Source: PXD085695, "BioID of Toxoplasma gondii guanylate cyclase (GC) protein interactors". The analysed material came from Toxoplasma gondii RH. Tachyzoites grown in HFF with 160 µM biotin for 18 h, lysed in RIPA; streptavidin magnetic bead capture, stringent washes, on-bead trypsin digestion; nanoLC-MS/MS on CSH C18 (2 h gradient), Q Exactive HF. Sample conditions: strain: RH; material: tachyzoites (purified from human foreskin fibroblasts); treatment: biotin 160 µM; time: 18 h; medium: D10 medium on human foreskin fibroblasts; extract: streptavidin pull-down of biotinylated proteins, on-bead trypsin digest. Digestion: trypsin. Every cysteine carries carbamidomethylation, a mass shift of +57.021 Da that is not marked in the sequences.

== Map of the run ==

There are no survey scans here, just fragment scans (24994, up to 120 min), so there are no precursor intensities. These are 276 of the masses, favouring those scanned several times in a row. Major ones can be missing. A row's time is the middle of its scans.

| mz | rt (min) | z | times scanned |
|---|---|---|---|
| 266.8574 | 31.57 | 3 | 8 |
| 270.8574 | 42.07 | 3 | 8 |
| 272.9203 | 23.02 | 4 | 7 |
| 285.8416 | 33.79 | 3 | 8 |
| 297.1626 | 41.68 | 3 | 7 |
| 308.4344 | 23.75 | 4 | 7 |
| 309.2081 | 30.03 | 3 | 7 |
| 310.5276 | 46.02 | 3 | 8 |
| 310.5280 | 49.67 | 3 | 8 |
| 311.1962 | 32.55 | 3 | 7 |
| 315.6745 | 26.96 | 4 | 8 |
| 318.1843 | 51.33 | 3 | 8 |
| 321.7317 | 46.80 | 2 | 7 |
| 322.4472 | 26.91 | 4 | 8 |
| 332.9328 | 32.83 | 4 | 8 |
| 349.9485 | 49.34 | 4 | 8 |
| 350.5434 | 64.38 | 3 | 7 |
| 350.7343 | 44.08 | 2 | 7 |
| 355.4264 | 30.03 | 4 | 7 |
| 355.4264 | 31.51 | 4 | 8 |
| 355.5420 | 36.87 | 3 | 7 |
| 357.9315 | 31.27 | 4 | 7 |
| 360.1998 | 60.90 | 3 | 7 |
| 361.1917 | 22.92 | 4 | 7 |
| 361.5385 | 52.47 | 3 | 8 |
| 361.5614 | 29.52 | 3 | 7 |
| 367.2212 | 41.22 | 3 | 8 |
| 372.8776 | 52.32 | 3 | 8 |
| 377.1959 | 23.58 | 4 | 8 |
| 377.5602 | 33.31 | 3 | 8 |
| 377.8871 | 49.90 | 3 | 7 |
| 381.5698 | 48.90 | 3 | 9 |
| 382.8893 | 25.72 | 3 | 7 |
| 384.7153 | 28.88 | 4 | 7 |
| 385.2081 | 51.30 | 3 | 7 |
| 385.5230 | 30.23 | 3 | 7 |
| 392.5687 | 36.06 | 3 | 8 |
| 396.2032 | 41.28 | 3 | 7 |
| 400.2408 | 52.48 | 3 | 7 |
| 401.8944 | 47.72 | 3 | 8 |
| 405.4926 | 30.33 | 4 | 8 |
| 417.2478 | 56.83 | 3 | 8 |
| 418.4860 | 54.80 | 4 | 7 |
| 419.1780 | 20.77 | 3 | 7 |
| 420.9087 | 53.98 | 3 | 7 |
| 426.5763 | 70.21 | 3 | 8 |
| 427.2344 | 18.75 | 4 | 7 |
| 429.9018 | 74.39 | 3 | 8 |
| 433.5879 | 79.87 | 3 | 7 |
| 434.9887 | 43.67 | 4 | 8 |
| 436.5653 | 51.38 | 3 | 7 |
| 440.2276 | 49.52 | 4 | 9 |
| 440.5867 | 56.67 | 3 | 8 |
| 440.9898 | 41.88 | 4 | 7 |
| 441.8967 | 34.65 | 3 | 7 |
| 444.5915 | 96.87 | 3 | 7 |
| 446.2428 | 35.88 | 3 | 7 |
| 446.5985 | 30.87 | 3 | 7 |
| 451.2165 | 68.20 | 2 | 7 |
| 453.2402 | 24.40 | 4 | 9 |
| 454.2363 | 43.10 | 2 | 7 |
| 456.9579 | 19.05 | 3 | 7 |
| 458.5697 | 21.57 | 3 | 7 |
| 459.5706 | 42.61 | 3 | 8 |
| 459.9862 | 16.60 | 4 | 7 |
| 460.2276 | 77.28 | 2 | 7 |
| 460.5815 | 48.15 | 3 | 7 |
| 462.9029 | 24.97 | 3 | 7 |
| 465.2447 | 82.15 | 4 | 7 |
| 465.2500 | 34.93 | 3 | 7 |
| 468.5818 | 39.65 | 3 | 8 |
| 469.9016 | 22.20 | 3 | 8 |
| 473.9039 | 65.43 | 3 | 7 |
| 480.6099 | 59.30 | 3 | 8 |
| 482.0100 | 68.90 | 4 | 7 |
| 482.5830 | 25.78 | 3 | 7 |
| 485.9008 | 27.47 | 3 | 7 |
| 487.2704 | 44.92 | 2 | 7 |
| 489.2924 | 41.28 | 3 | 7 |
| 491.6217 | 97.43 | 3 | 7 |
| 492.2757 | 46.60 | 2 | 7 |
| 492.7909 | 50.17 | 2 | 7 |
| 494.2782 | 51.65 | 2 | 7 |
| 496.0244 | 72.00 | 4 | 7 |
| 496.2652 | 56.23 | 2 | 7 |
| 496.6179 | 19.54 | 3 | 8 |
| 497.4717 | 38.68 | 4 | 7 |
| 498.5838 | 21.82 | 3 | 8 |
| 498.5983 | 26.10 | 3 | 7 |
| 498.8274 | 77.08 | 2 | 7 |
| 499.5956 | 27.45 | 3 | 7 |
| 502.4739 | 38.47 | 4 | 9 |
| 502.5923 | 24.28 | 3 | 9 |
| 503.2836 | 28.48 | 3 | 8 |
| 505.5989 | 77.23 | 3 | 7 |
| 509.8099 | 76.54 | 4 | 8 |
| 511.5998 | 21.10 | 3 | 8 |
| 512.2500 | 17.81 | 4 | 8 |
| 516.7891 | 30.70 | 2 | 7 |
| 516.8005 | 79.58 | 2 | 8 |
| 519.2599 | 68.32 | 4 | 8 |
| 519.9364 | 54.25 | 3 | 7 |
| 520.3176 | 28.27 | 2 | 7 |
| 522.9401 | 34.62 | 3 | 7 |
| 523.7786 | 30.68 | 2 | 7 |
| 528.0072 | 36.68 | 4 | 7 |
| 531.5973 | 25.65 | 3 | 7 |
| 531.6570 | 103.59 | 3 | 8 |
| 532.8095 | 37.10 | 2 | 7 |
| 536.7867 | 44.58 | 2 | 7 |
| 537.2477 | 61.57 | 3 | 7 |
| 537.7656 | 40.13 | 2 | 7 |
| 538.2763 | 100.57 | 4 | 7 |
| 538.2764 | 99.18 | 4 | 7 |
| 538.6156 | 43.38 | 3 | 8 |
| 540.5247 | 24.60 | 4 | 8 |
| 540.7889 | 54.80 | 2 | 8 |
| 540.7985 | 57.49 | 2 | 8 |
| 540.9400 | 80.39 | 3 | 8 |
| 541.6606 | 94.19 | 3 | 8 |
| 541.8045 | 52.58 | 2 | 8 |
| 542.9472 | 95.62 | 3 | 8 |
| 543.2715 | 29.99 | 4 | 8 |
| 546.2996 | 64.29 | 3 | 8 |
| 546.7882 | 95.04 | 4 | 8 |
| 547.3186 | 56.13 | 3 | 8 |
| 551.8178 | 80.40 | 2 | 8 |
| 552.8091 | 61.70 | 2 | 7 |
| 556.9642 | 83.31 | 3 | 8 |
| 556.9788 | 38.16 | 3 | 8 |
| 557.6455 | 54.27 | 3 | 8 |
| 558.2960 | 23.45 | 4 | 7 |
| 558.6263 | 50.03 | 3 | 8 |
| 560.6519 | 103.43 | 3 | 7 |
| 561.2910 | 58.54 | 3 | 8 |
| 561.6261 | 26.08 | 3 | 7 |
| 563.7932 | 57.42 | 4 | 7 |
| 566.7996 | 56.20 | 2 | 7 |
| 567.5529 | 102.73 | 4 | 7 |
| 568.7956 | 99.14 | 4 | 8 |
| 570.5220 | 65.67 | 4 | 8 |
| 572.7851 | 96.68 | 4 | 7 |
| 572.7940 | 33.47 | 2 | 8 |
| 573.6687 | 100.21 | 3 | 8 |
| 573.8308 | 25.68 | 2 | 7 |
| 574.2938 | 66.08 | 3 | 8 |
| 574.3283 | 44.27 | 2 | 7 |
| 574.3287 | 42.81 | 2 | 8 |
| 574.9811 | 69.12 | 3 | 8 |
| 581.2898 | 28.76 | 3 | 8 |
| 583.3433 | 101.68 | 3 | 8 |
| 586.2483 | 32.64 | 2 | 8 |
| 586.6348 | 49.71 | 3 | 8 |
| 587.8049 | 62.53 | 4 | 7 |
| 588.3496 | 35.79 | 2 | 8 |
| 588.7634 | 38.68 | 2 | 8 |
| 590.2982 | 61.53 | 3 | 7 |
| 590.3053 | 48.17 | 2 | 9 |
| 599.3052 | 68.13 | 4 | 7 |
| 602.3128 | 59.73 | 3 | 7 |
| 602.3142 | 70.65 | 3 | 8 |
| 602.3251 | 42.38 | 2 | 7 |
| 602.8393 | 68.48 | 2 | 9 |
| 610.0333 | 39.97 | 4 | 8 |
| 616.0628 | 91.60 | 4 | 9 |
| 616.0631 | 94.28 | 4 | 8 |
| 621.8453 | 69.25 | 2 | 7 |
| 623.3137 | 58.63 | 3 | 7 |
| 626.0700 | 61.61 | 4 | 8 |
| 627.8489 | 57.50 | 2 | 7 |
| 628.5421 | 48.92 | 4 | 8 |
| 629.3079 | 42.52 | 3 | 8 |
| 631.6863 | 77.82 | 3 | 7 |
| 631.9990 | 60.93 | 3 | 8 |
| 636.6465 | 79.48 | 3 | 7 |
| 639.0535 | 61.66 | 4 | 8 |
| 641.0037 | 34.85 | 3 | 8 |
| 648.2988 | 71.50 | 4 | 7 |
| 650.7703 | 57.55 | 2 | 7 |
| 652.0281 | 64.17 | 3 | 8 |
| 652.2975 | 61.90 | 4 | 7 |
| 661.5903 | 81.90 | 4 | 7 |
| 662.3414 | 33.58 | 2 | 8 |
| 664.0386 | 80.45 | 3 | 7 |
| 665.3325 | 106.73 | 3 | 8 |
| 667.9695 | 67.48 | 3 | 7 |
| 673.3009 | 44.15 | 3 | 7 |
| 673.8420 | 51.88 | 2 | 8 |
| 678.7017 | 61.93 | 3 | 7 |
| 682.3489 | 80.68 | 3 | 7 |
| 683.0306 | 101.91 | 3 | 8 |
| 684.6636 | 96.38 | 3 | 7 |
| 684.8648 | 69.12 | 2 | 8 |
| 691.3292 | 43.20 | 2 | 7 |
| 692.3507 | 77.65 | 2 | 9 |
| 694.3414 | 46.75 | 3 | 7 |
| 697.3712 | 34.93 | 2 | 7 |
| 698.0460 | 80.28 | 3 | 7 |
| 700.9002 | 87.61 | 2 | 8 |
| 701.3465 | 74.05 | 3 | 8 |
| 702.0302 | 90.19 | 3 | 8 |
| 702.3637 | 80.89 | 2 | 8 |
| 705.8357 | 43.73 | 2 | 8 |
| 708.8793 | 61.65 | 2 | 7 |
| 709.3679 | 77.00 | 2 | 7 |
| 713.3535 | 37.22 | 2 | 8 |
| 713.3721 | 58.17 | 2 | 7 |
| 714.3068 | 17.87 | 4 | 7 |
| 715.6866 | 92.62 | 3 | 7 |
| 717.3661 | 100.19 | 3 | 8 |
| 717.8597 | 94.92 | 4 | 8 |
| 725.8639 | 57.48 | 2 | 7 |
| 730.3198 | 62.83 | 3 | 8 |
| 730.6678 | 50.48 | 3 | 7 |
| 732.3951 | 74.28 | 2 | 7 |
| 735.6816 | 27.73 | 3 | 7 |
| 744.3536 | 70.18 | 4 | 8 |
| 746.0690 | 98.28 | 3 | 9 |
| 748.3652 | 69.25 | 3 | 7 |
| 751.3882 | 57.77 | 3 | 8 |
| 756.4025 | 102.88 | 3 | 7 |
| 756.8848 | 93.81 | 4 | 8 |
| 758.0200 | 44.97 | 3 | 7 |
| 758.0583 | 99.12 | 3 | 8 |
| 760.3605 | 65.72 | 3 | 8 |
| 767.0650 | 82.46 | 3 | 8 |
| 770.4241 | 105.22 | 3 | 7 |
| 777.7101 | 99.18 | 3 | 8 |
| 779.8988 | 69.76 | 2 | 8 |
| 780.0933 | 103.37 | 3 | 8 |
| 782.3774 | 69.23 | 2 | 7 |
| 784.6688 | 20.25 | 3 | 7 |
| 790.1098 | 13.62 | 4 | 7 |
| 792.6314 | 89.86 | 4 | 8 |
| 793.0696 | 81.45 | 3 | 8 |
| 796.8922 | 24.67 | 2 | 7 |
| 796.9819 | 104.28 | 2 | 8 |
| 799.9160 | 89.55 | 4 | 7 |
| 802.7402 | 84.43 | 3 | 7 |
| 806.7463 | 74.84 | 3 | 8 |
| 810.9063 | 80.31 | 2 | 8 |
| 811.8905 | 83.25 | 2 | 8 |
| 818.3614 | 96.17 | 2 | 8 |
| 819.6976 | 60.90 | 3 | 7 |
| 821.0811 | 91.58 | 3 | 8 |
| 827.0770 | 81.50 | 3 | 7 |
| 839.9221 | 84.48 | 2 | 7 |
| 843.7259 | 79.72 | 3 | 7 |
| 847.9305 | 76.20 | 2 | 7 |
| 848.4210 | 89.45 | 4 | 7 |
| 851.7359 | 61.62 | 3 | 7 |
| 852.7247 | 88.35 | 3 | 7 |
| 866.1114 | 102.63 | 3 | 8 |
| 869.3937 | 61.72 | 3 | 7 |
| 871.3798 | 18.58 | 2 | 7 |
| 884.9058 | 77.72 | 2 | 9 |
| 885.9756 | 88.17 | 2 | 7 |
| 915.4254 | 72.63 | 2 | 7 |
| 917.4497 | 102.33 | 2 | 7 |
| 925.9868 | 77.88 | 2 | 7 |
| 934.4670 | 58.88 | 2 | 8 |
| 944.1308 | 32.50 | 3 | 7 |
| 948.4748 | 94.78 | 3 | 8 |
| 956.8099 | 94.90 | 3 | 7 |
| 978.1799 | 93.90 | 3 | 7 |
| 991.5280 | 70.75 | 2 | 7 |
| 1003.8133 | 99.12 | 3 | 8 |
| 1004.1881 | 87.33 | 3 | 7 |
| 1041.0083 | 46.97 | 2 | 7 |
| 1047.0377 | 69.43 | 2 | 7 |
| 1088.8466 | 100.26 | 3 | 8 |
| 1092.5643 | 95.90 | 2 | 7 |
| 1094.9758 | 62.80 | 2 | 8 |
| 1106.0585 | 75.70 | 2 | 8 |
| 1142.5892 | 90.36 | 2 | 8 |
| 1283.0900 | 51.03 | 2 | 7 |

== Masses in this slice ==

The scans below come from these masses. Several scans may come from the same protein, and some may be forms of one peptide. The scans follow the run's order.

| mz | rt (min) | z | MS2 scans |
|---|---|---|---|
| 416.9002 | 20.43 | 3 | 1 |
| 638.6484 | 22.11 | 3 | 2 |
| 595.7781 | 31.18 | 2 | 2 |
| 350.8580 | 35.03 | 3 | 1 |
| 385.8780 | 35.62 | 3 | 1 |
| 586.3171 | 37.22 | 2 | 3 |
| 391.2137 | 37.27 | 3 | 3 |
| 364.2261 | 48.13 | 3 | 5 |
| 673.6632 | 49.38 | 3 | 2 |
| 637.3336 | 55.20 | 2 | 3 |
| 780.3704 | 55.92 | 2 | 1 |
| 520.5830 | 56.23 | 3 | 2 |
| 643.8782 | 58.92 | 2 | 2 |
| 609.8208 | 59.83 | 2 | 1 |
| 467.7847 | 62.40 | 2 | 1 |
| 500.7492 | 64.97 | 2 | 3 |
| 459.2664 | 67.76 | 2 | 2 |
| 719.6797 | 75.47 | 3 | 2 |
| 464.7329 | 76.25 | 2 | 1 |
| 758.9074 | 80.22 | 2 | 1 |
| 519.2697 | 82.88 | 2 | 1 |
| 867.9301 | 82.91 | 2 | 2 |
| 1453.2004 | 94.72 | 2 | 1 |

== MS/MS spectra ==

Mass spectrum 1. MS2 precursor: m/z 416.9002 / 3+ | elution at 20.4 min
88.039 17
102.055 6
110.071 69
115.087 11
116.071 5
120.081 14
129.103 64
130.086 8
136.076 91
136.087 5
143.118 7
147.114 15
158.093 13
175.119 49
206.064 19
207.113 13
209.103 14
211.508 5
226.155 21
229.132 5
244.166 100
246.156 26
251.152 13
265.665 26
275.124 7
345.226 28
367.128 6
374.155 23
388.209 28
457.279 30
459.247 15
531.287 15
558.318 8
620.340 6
Putative IDs: {"IHHAVAYGGVPK": "very strong"}
Peak labels: 147.114 y1 +K; 244.166 y2 +P; 457.279 y5 +GGV; 620.340 y6 +Y; 251.152 b2 +IH; 388.209 b3 +H; 459.247 b4 +A; 558.318 b5 +V; 129.103 y1-18; 130.086 y1-17; 226.155 y2-18; 209.103 int. HA; 275.124 int. HH; 110.071 imm H; 136.076 imm Y

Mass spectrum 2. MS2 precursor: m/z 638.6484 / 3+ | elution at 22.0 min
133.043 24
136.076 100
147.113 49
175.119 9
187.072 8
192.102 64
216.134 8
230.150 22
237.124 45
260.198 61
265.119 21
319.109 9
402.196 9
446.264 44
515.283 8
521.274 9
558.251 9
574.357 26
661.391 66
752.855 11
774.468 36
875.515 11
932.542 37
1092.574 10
Putative IDs: {"YTKQDGECGTLSKGELK": "very strong"}
Peak labels: 147.113 y1 +K; 260.198 y2 +L; 446.264 y4 +GE; 574.357 y5 +K; 661.391 y6 +S; 774.468 y7 +L; 875.515 y8 +T; 932.542 y9 +G; 1092.574 y10 +C; 265.119 b2 +YT; 521.274 b4 +KQ; 752.855 y14-17^2; 237.124 a2; 187.072 int. GE; 216.134 int. SK; 230.150 int. TK; 319.109 int. CGT; 133.043 imm C(cam); 136.076 imm Y

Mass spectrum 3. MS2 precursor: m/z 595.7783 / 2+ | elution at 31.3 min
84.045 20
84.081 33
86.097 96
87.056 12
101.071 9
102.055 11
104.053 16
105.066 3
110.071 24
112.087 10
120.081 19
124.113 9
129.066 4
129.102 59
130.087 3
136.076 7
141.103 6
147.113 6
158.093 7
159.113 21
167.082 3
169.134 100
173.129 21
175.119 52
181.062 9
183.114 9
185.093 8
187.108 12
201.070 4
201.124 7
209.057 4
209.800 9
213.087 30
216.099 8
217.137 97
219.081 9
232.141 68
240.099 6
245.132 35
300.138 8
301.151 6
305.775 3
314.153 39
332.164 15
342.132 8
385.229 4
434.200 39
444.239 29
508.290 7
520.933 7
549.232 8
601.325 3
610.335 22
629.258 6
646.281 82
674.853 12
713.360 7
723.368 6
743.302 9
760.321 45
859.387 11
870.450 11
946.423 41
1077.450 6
Putative IDs: {"IMSVNPDSDGR": "very strong"}
Peak labels: 175.119 y1 +R; 232.141 y2 +G; 434.200 y4 +SD; 549.232 y5 +D; 646.281 y6 +P; 760.321 y7 +N; 859.387 y8 +V; 946.423 y9 +S; 245.132 b2 +IM; 332.164 b3 +S; 158.093 y1-17; 629.258 y6-17; 743.302 y7-17; 314.153 b3-18; 217.137 a2; 159.113 int. SV-28; 185.093 int. PD-28; 187.108 int. SV; 201.070 int. MS-18; 213.087 int. PD; 219.081 int. MS; 301.151 int. SVN; 86.097 imm L/I; 87.056 imm N; 104.053 imm M; 112.087 imm R-17

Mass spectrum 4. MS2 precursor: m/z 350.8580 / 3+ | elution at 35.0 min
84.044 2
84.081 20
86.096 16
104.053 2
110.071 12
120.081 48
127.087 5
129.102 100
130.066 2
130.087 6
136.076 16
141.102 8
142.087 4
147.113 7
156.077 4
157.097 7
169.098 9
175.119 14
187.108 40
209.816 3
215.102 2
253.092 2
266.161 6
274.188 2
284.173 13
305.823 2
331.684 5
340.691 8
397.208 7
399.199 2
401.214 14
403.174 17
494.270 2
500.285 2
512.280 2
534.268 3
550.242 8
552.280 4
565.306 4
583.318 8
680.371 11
Putative IDs: {"GVDVPALDHK": "very strong"}
Peak labels: 147.113 y1 +K; 284.173 y2 +H; 399.199 y3 +D; 512.280 y4 +L; 583.318 y5 +A; 680.371 y6 +P; 340.691 y6^2; 157.097 b2 +GV; 130.087 y1-17; 266.161 y2-18; 494.270 y4-18; 565.306 y5-18; 331.684 y6-18^2; 129.102 a2; 141.102 int. PA-28; 169.098 int. PA; 187.108 int. VD-28; 215.102 int. VD; 253.092 int. DH; 397.208 int. PALD; 534.268 int. PALDH; 84.081 imm K-17; 86.096 imm L/I; 110.071 imm H

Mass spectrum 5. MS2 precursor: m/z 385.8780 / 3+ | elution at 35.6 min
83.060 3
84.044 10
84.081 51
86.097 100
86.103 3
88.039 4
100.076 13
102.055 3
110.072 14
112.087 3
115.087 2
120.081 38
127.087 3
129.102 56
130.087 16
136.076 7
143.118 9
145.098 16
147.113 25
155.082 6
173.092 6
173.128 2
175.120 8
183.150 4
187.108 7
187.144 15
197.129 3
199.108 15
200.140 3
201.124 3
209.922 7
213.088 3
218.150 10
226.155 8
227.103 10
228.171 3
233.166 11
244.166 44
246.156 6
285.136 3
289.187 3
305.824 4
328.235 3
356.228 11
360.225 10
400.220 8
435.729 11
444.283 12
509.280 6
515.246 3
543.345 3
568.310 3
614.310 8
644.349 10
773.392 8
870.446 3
Putative IDs: {"ATLPEFHAAAK": "very strong"}
Peak labels: 147.113 y1 +K; 218.150 y2 +A; 289.187 y3 +A; 145.098 y3^2; 360.225 y4 +A; 644.349 y6 +FH; 773.392 y7 +E; 870.446 y8 +P; 435.729 y8^2; 173.092 b2 +AT; 129.102 y1-18; 130.087 y1-17; 200.140 y2-18; 201.124 y2-17; 155.082 b2-18; 199.108 int. PE-28; 227.103 int. PE; 285.136 int. FH; 84.044 imm E-18; 84.081 imm K-17; 86.097 imm L/I; 102.055 imm E; 110.072 imm H; 120.081 imm F

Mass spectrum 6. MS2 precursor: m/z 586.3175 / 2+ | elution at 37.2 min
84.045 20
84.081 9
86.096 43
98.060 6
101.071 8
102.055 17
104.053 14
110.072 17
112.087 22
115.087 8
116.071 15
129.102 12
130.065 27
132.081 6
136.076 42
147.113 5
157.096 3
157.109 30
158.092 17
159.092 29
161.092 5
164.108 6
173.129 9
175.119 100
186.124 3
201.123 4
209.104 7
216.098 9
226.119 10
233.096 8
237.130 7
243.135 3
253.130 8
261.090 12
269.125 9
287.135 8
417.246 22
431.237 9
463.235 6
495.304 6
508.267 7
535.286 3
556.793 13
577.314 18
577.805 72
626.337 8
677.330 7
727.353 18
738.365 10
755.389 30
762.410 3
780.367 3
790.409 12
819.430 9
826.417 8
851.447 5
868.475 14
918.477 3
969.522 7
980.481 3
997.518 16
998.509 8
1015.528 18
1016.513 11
Putative IDs: {"RPQIMELER": "very strong"}
Peak labels: 175.119 y1 +R; 417.246 y3 +LE; 677.330 y5 +ME; 790.409 y6 +I; 918.477 y7 +Q; 1015.528 y8 +P; 508.267 y8^2; 495.304 b4; 755.389 b6 +ME; 868.475 b7 +L; 997.518 b8 +E; 157.109 y1-18; 158.092 y1-17; 287.135 y2-17; 998.509 y8-17; 738.365 b6-17; 851.447 b7-17; 980.481 b8-17; 969.522 a8; 577.314 precursor-18^2; 577.805 precursor-17^2; 226.119 int. PQ; 233.096 int. ME-28; 243.135 int. EL; 261.090 int. ME; 84.045 imm E-18; 86.096 imm L/I; 101.071 imm Q; 102.055 imm E; 104.053 imm M; 112.087 imm R-17

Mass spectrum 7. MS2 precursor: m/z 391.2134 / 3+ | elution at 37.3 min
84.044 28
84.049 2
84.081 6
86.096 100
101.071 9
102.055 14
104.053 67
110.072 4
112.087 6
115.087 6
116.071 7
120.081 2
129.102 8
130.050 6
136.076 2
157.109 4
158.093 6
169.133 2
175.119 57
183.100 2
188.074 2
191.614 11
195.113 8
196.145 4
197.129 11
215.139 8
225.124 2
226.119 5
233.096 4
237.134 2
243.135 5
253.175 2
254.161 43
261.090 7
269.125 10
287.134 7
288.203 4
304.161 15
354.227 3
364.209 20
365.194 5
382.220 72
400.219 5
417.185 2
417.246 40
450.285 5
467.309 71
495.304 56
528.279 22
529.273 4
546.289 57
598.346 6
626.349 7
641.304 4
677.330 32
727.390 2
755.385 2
Same neutral mass as scan 6, at another charge and at about the same time. The peaks in common include that scan's b4, b6, y1, y3 and y5.
Putative IDs: {"RPQIMELER": "very strong"}
Peak labels: 175.119 y1 +R; 304.161 y2 +E; 417.246 y3 +L; 546.289 y4 +E; 677.330 y5 +M; 254.161 b2 +RP; 382.220 b3 +Q; 191.614 b3^2; 495.304 b4 +I; 626.349 b5 +M; 755.385 b6 +E; 157.109 y1-18; 158.093 y1-17; 287.134 y2-17; 400.219 y3-17; 528.279 y4-18; 237.134 b2-17; 364.209 b3-18; 365.194 b3-17; 183.100 b3-17^2; 354.227 a3; 467.309 a4; 598.346 a5; 727.390 a6; 215.139 int. EL-28; 225.124 int. EL-18; 226.119 int. PQ; 233.096 int. ME-28; 243.135 int. EL; 261.090 int. ME; 84.044 imm E-18; 86.096 imm L/I; 101.071 imm Q; 102.055 imm E; 104.053 imm M; 112.087 imm R-17

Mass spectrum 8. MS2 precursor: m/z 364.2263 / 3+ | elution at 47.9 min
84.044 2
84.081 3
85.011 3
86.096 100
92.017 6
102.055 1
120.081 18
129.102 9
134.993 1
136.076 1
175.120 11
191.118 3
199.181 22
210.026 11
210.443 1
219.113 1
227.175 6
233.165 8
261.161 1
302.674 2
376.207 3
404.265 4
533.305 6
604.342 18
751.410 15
Putative IDs: {"ILIFAETKR": "very strong"}
Peak labels: 175.120 y1 +R; 404.265 y3 +TK; 533.305 y4 +E; 604.342 y5 +A; 302.674 y5^2; 751.410 y6 +F; 376.207 y6^2; 227.175 b2 +IL; 199.181 a2; 191.118 int. FA-28; 219.113 int. FA; 233.165 int. IF-28; 261.161 int. IF; 84.044 imm E-18; 84.081 imm K-17; 86.096 imm L/I; 102.055 imm E; 120.081 imm F

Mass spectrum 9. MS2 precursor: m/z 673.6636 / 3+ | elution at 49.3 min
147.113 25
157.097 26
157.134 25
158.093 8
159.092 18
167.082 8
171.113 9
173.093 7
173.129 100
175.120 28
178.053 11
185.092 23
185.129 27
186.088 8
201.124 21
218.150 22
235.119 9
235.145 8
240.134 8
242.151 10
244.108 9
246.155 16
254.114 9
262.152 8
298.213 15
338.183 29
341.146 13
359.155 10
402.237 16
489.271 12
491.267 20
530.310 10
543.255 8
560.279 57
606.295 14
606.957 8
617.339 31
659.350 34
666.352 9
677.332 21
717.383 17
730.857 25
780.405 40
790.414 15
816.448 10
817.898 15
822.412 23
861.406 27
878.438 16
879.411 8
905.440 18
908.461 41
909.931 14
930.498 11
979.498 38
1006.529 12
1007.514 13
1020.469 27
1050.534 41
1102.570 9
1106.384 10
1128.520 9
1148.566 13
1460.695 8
Putative IDs: {"SLPSSSPSQKDDLADCLAK": "very strong"}
Peak labels: 147.113 y1 +K; 218.150 y2 +A; 491.267 y4 +CL; 606.295 y5 +D; 677.332 y6 +A; 790.414 y7 +L; 905.440 y8 +D; 1020.469 y9 +D; 1148.566 y10 +K; 1460.695 y13 +PSQ; 730.857 y13^2; 861.406 y16^2 +SSS; 909.931 y17^2 +P; 606.957 y17^3; 201.124 b2 +SL; 173.129 a2; 359.155 int. KDD

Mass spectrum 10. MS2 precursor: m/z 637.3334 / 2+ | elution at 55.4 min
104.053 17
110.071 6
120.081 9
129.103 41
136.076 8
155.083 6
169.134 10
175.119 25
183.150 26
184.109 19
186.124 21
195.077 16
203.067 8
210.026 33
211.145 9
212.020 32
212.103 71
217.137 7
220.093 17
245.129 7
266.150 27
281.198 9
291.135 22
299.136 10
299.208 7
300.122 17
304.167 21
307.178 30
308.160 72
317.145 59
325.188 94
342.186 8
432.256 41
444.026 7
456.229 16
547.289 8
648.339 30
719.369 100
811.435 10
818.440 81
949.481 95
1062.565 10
Putative IDs: {"NPIMVATDVASR": "very strong"}
Peak labels: 175.119 y1 +R; 432.256 y4 +VAS; 547.289 y5 +D; 648.339 y6 +T; 719.369 y7 +A; 818.440 y8 +V; 949.481 y9 +M; 1062.565 y10 +I; 212.103 b2 +NP; 325.188 b3 +I; 456.229 b4 +M; 195.077 b2-17; 307.178 b3-18; 308.160 b3-17; 184.109 a2; 183.150 int. PI-28; 211.145 int. PI; 342.186 int. PIM; 104.053 imm M

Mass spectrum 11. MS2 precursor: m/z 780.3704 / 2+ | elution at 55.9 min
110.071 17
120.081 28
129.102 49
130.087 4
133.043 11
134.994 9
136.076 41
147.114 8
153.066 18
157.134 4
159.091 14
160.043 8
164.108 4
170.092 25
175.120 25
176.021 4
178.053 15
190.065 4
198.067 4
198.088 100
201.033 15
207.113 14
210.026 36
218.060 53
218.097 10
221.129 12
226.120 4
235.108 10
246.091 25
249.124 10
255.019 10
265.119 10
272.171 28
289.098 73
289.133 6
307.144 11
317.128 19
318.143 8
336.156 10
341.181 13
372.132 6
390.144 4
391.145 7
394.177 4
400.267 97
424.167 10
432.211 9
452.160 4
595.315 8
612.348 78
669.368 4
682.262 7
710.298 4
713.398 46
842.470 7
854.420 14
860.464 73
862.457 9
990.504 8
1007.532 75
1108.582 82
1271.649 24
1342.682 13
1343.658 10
Putative IDs: {"GCAYTFFTPDKPR": "very strong"}
Peak labels: 175.120 y1 +R; 272.171 y2 +P; 400.267 y3 +K; 612.348 y5 +PD; 713.398 y6 +T; 860.464 y7 +F; 1007.532 y8 +F; 1108.582 y9 +T; 1271.649 y10 +Y; 1342.682 y11 +A; 218.060 b2 +GC; 289.098 b3 +A; 452.160 b4 +Y; 990.504 y8-17; 682.262 b6-18; 190.065 a2; 424.167 a4; 207.113 int. AY-28; 221.129 int. TF-28; 235.108 int. AY; 249.124 int. TF; 265.119 int. YT; 336.156 int. AYT; 341.181 int. PDK; 120.081 imm F; 133.043 imm C(cam); 136.076 imm Y

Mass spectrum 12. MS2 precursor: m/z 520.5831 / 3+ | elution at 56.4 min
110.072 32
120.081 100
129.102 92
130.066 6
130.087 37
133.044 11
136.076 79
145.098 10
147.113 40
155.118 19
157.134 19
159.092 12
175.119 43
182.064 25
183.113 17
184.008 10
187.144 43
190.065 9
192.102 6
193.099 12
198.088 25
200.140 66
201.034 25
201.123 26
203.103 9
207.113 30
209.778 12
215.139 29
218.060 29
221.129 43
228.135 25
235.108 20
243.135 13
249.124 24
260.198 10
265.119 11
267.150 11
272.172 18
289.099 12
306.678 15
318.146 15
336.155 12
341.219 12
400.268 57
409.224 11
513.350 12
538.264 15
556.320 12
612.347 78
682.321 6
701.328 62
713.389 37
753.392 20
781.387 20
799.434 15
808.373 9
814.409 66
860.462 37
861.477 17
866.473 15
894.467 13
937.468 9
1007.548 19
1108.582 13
The same neutral mass as scan 11, at another charge and at about the same time. Recurring here: that scan's b3, y1, y2, y3, y5, y6, y7 and y9.
Putative IDs: {"GCAYTFFTPDKPR": "very strong"}
Peak labels: 175.119 y1 +R; 272.172 y2 +P; 400.268 y3 +K; 612.347 y5 +PD; 306.678 y5^2; 713.389 y6 +T; 860.462 y7 +F; 1108.582 y9 +TF; 218.060 b2 +GC; 289.099 b3 +A; 190.065 a2; 318.146 int. AYT-18; 336.155 int. AYT; 120.081 imm F; 133.044 imm C(cam); 136.076 imm Y

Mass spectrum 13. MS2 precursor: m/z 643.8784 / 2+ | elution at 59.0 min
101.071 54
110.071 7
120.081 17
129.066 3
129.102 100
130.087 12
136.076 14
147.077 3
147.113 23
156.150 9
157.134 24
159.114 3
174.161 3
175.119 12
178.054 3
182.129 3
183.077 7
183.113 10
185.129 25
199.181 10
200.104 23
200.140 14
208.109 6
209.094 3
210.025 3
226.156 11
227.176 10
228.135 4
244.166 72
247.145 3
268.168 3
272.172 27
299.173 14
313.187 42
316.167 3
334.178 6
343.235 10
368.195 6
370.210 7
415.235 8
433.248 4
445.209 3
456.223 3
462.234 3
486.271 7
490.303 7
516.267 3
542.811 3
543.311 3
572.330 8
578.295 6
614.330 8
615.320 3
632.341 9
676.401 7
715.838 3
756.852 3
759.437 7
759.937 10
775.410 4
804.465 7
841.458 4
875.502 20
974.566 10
Putative IDs: {"IAQVAQSVFVPK": "very strong"}
Peak labels: 147.113 y1 +K; 244.166 y2 +P; 343.235 y3 +V; 490.303 y4 +F; 676.401 y6 +SV; 804.465 y7 +Q; 875.502 y8 +A; 974.566 y9 +V; 185.129 b2 +IA; 313.187 b3 +Q; 129.102 y1-18; 130.087 y1-17; 226.156 y2-18; 542.811 y10-18^2; 157.134 a2; 299.173 int. AQV; 316.167 int. SVF-18; 334.178 int. SVF; 370.210 int. AQVA; 433.248 int. SVFV; 462.234 int. QSVF; 101.071 imm Q; 120.081 imm F; 543.311 y10-18^2 isotope

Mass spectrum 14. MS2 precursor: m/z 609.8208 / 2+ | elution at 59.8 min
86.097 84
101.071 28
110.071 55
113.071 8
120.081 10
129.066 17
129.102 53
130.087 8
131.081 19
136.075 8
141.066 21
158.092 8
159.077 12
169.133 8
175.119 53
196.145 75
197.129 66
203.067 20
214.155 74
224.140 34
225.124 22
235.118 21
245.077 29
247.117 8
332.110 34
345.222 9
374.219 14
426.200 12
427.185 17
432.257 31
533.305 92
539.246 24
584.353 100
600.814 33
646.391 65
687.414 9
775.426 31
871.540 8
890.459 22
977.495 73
Putative IDs: {"QLSDEITSGLR": "very strong"}
Peak labels: 175.119 y1 +R; 345.222 y3 +GL; 432.257 y4 +S; 533.305 y5 +T; 646.391 y6 +I; 775.426 y7 +E; 890.459 y8 +D; 977.495 y9 +S; 158.092 y1-17; 224.140 b2-18; 225.124 b2-17; 426.200 b4-18; 427.185 b4-17; 101.071 a1; 214.155 a2; 600.814 precursor-18^2; 203.067 int. SD; 245.077 int. DE; 332.110 int. SDE; 86.097 imm L/I

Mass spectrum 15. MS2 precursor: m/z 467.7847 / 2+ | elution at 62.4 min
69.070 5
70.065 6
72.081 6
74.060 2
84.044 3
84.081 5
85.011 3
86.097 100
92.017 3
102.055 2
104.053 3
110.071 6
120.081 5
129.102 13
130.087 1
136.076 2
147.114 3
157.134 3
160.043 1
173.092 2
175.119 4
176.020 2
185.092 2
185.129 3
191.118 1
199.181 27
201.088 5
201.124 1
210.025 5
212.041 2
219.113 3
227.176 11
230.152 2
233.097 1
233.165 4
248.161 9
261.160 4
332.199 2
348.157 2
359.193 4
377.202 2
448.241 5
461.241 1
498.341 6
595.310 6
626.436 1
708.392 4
Compared with scan 8, the neutral mass is about 156.10 Da lighter. Shared peaks include that scan's b2. Shifted by that mass: that scan's y3 to 248.161 (y2 here), y4 to 377.202 (y3 here), y5 to 448.241 (y4 here), y6 to 595.310 (y5 here).
Putative IDs: {"ILIFAETK": "very strong"}
Peak labels: 147.114 y1 +K; 248.161 y2 +T; 377.202 y3 +E; 448.241 y4 +A; 595.310 y5 +F; 708.392 y6 +I; 227.176 b2 +IL; 129.102 y1-18; 130.087 y1-17; 230.152 y2-18; 359.193 y3-18; 199.181 a2; 173.092 int. AE-28; 191.118 int. FA-28; 201.088 int. AE; 219.113 int. FA; 233.165 int. IF-28; 261.160 int. IF; 332.199 int. IFA; 348.157 int. FAE; 461.241 int. IFAE; 74.060 imm T; 84.044 imm E-18; 84.081 imm K-17; 86.097 imm L/I; 102.055 imm E; 120.081 imm F

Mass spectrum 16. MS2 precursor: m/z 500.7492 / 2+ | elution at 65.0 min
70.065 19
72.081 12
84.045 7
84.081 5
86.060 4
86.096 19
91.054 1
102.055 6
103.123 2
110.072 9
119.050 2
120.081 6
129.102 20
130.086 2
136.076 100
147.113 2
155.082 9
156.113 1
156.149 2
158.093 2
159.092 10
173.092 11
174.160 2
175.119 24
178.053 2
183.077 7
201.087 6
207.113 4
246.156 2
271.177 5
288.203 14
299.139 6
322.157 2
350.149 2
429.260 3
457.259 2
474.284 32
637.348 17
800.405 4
Putative IDs: {"EAYYWIR": "weak", "EAYYWLR": "weak"}
The sequence fits with Ile and with Leu.
Peak labels for the first candidate: 175.119 y1 +R; 288.203 y2 +I; 474.284 y3 +W; 637.348 y4 +Y; 800.405 y5 +Y; 201.087 b2 +EA; 158.093 y1-17; 271.177 y2-17; 457.259 y3-17; 183.077 b2-18; 102.055 a1; 173.092 a2; 322.157 int. YW-28; 350.149 int. YW; 84.045 imm E-18; 86.096 imm L/I; 136.076 imm Y; 159.092 imm W

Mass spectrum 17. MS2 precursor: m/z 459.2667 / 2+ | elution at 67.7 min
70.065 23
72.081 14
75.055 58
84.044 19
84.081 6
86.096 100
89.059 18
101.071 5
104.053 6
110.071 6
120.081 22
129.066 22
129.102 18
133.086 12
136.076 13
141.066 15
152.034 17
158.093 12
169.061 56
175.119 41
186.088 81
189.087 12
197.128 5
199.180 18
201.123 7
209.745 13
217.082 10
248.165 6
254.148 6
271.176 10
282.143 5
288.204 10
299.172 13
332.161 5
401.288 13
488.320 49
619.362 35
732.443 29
Putative IDs: {"GQLMSLLR": "very strong"}
Peak labels: 175.119 y1 +R; 288.204 y2 +L; 401.288 y3 +L; 488.320 y4 +S; 619.362 y5 +M; 732.443 y6 +L; 186.088 b2 +GQ; 299.172 b3 +L; 169.061 b2-17; 282.143 b3-17; 158.093 a2; 271.176 a3; 201.123 int. SL; 84.044 imm Q-17; 86.096 imm L/I; 101.071 imm Q; 104.053 imm M

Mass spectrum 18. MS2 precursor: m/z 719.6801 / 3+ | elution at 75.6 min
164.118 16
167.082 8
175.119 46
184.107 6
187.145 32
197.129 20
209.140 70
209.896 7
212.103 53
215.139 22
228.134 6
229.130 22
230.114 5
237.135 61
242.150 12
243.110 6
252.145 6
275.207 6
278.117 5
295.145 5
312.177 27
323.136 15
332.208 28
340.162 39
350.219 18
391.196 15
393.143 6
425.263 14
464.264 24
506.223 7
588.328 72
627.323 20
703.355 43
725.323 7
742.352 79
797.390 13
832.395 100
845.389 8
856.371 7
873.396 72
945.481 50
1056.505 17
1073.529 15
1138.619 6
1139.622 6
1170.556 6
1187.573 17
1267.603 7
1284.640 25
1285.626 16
Putative IDs: {"HVINYDMPNQIEDYIHR": "very strong"}
Peak labels: 175.119 y1 +R; 312.177 y2 +H; 425.263 y3 +I; 588.328 y4 +Y; 703.355 y5 +D; 832.395 y6 +E; 945.481 y7 +I; 1073.529 y8 +Q; 1187.573 y9 +N; 1284.640 y10 +P; 237.135 b2 +HV; 350.219 b3 +I; 464.264 b4 +N; 627.323 b5 +Y; 742.352 b6 +D; 873.396 b7 +M; 1056.505 y8-17; 1170.556 y9-17; 1267.603 y10-17; 332.208 b3-18; 725.323 b6-17; 856.371 b7-17; 209.140 a2; 184.107 int. PN-28; 212.103 int. PN; 228.134 int. IN; 242.150 int. QI; 243.110 int. NQ; 278.117 int. NY; 340.162 int. PNQ; 391.196 int. INY; 393.143 int. NYD; 506.223 int. INYD

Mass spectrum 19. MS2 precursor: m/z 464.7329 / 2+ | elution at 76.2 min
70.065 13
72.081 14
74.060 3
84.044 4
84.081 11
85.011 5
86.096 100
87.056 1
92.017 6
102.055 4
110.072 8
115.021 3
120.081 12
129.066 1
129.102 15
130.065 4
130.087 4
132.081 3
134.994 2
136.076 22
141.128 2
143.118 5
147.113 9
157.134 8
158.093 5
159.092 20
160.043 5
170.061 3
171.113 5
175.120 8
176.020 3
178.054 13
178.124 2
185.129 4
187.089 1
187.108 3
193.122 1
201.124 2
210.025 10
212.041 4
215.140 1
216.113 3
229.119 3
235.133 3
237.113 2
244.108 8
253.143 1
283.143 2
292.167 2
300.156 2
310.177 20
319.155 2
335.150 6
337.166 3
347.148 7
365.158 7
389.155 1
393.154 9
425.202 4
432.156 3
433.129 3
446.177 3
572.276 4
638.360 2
Putative IDs: {"LGWFDYK": "very strong"}
Peak labels: 147.113 y1 +K; 310.177 y2 +Y; 425.202 y3 +D; 572.276 y4 +F; 171.113 b2 +LG; 129.102 y1-18; 130.087 y1-17; 292.167 y2-18; 143.118 a2; 216.113 int. GW-28; 244.108 int. GW; 84.081 imm K-17; 86.096 imm L/I; 120.081 imm F; 136.076 imm Y; 159.092 imm W

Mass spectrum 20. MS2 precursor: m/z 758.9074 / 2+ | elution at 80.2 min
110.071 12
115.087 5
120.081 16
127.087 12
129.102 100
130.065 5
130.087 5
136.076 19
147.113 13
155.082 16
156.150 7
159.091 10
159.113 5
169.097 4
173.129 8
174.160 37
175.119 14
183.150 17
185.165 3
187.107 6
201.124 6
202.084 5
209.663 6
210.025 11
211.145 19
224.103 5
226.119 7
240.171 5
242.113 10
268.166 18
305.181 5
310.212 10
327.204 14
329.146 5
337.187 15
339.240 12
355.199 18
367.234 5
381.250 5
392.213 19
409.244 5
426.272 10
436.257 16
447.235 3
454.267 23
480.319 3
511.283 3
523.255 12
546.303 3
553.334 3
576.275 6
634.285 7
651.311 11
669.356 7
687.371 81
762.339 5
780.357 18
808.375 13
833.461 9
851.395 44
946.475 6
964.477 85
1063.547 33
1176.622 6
Putative IDs: {"VSGPLVLAEQMSGTK": "very strong"}
Peak labels: 147.113 y1 +K; 305.181 y3 +GT; 392.213 y4 +S; 523.255 y5 +M; 651.311 y6 +Q; 780.357 y7 +E; 851.395 y8 +A; 964.477 y9 +L; 1063.547 y10 +V; 1176.622 y11 +L; 187.107 b2 +VS; 454.267 b5 +GPL; 553.334 b6 +V; 129.102 y1-18; 130.087 y1-17; 634.285 y6-17; 762.339 y7-18; 946.475 y9-18; 169.097 b2-18; 226.119 b3-18; 436.257 b5-18; 159.113 a2; 426.272 a5; 224.103 int. SGP-18; 242.113 int. SGP; 268.166 int. GPL; 310.212 int. PLV; 329.146 int. AEQ; 355.199 int. SGPL; 367.234 int. GPLV

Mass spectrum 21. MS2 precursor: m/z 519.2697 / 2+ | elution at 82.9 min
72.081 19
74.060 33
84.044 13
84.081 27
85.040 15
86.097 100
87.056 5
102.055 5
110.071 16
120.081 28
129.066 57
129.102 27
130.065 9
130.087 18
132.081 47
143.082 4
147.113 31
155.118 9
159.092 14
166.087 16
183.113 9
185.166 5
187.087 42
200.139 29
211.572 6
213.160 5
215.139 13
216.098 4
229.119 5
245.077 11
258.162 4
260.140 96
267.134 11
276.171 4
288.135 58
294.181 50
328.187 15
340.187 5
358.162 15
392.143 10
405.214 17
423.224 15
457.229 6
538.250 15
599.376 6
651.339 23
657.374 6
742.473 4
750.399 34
Putative IDs: {"TWVLDEFK": "very strong"}
Peak labels: 147.113 y1 +K; 294.181 y2 +F; 423.224 y3 +E; 538.250 y4 +D; 651.339 y5 +L; 750.399 y6 +V; 288.135 b2 +TW; 129.102 y1-18; 130.087 y1-17; 276.171 y2-18; 405.214 y3-18; 74.060 a1; 260.140 a2; 185.166 int. VL-28; 213.160 int. VL; 229.119 int. LD; 245.077 int. DE; 328.187 int. VLD; 358.162 int. LDE; 392.143 int. DEF; 457.229 int. VLDE; 72.081 imm V; 84.044 imm E-18; 84.081 imm K-17; 86.097 imm L/I; 102.055 imm E; 120.081 imm F; 159.092 imm W

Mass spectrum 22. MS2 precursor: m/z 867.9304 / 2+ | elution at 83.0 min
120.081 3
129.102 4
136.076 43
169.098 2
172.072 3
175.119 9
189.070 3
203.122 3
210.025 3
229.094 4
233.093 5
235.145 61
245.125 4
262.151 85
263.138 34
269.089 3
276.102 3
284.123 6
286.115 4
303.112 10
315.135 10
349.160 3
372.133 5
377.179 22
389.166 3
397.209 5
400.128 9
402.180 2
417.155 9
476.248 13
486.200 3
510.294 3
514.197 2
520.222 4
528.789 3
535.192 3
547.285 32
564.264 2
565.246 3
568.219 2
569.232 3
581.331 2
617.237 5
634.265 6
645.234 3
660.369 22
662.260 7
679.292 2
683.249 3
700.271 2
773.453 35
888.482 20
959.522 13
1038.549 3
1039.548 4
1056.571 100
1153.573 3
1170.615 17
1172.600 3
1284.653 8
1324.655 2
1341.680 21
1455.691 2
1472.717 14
Putative IDs: {"YVMGNNPADLLAVDSR": "very strong"}
Peak labels: 175.119 y1 +R; 262.151 y2 +S; 377.179 y3 +D; 476.248 y4 +V; 547.285 y5 +A; 660.369 y6 +L; 773.453 y7 +L; 888.482 y8 +D; 959.522 y9 +A; 1056.571 y10 +P; 528.789 y10^2; 1170.615 y11 +N; 1284.653 y12 +N; 1341.680 y13 +G; 1472.717 y14 +M; 263.138 b2 +YV; 565.246 b5 +MGN; 679.292 b6 +N; 1039.548 y10-17; 1324.655 y13-17; 662.260 b6-17; 1455.691 b14-18; 235.145 a2; 169.098 int. PA; 172.072 int. GN; 189.070 int. MG; 229.094 int. NN; 284.123 int. PAD; 286.115 int. GNN; 303.112 int. MGN; 397.209 int. PADL; 402.180 int. VMGN; 417.155 int. MGNN; 510.294 int. PADLL; 581.331 int. PADLLA; 136.076 imm Y

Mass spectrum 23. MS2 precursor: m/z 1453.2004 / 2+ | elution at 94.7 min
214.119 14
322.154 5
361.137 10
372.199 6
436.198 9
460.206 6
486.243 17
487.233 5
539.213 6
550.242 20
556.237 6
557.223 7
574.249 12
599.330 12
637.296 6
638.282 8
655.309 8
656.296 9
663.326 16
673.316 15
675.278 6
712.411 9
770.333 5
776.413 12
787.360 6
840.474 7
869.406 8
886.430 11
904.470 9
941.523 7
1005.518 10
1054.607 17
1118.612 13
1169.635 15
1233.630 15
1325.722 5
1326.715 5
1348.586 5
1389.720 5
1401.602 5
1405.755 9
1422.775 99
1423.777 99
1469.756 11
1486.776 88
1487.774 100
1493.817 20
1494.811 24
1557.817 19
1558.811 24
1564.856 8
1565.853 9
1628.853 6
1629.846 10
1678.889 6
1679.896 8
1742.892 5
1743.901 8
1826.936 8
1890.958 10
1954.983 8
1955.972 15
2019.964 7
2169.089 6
Putative IDs: not identified

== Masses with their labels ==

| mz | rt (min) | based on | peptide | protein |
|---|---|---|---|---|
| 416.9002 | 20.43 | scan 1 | IHHAVAYGGVPK | RNA helicase (B9PVZ6) |
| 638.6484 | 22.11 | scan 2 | YTKQDGECGTLSKGELK | - |
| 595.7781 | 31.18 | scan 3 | IMSVNPDSDGR | protein disulfide-isomerase (B9PM19) |
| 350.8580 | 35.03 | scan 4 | GVDVPALDHK | H(+)-transporting two-sector ATPase (B6KAW0) |
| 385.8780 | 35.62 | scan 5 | ATLPEFHAAAK | protein disulfide-isomerase (B9PM19) |
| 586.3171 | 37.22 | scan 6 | RPQIMELER | RNA helicase (B9PVZ6) |
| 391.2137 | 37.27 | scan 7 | RPQIMELER | RNA helicase (B9PVZ6) |
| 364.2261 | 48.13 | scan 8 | ILIFAETKR | RNA helicase (B9PVZ6) |
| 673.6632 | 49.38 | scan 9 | SLPSSSPSQKDDLADCLAK | protein-tyrosine-phosphatase (A0A0F7V594) |
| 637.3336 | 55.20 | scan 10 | NPIMVATDVASR | RNA helicase (B9PVZ6) |
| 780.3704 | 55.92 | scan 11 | GCAYTFFTPDKPR | RNA helicase (B9PVZ6) |
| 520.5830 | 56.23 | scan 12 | GCAYTFFTPDKPR | RNA helicase (B9PVZ6) |
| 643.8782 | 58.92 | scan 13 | IAQVAQSVFVPK | H(+)-transporting two-sector ATPase (B6KAW0) |
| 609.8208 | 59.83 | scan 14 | QLSDEITSGLR | H(+)-transporting two-sector ATPase (B6KAW0) |
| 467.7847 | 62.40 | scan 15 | ILIFAETK | RNA helicase (B9PVZ6) |
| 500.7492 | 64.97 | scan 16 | EAYYWIR (I or L uncertain) | - |
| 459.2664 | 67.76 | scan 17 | GQLMSLLR | RNA helicase (B9PVZ6) |
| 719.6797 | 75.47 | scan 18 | HVINYDMPNQIEDYIHR | RNA helicase (B9PVZ6) |
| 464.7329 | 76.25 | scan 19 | LGWFDYK | protein-tyrosine-phosphatase (A0A0F7V594) |
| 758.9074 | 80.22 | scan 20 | VSGPLVLAEQMSGTK | H(+)-transporting two-sector ATPase (B6KAW0) |
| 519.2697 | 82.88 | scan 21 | TWVLDEFK | RNA helicase (B9PVZ6) |
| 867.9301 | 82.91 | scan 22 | YVMGNNPADLLAVDSR | - |
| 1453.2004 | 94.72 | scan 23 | unlabelled | - |

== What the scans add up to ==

- Scans 1, 6, 7, 8, 10, 11, 12, 15, 17, 18 and 21: 9 peptides of RNA helicase (BN1205_060670, B9PVZ6). These scans cover residues 231-251, 363-370, 378-386, 415-422, 426-437, 446-462 and 473-485 of its 550 residues.
- Scans 3 and 5: 2 peptides of protein disulfide-isomerase (BN1205_064730, B9PM19). These scans cover residues 122-132 and 414-424 of its 622 residues.
- Scans 4, 13, 14 and 20: 4 peptides of H(+)-transporting two-sector ATPase (BN1205_077490, B6KAW0). These scans cover residues 22-36, 107-128 and 601-611 of its 616 residues.
- Scans 9 and 19: 2 peptides of protein-tyrosine-phosphatase (BN1205_099520, A0A0F7V594). These scans cover residues 163-169 and 360-378 of its 502 residues.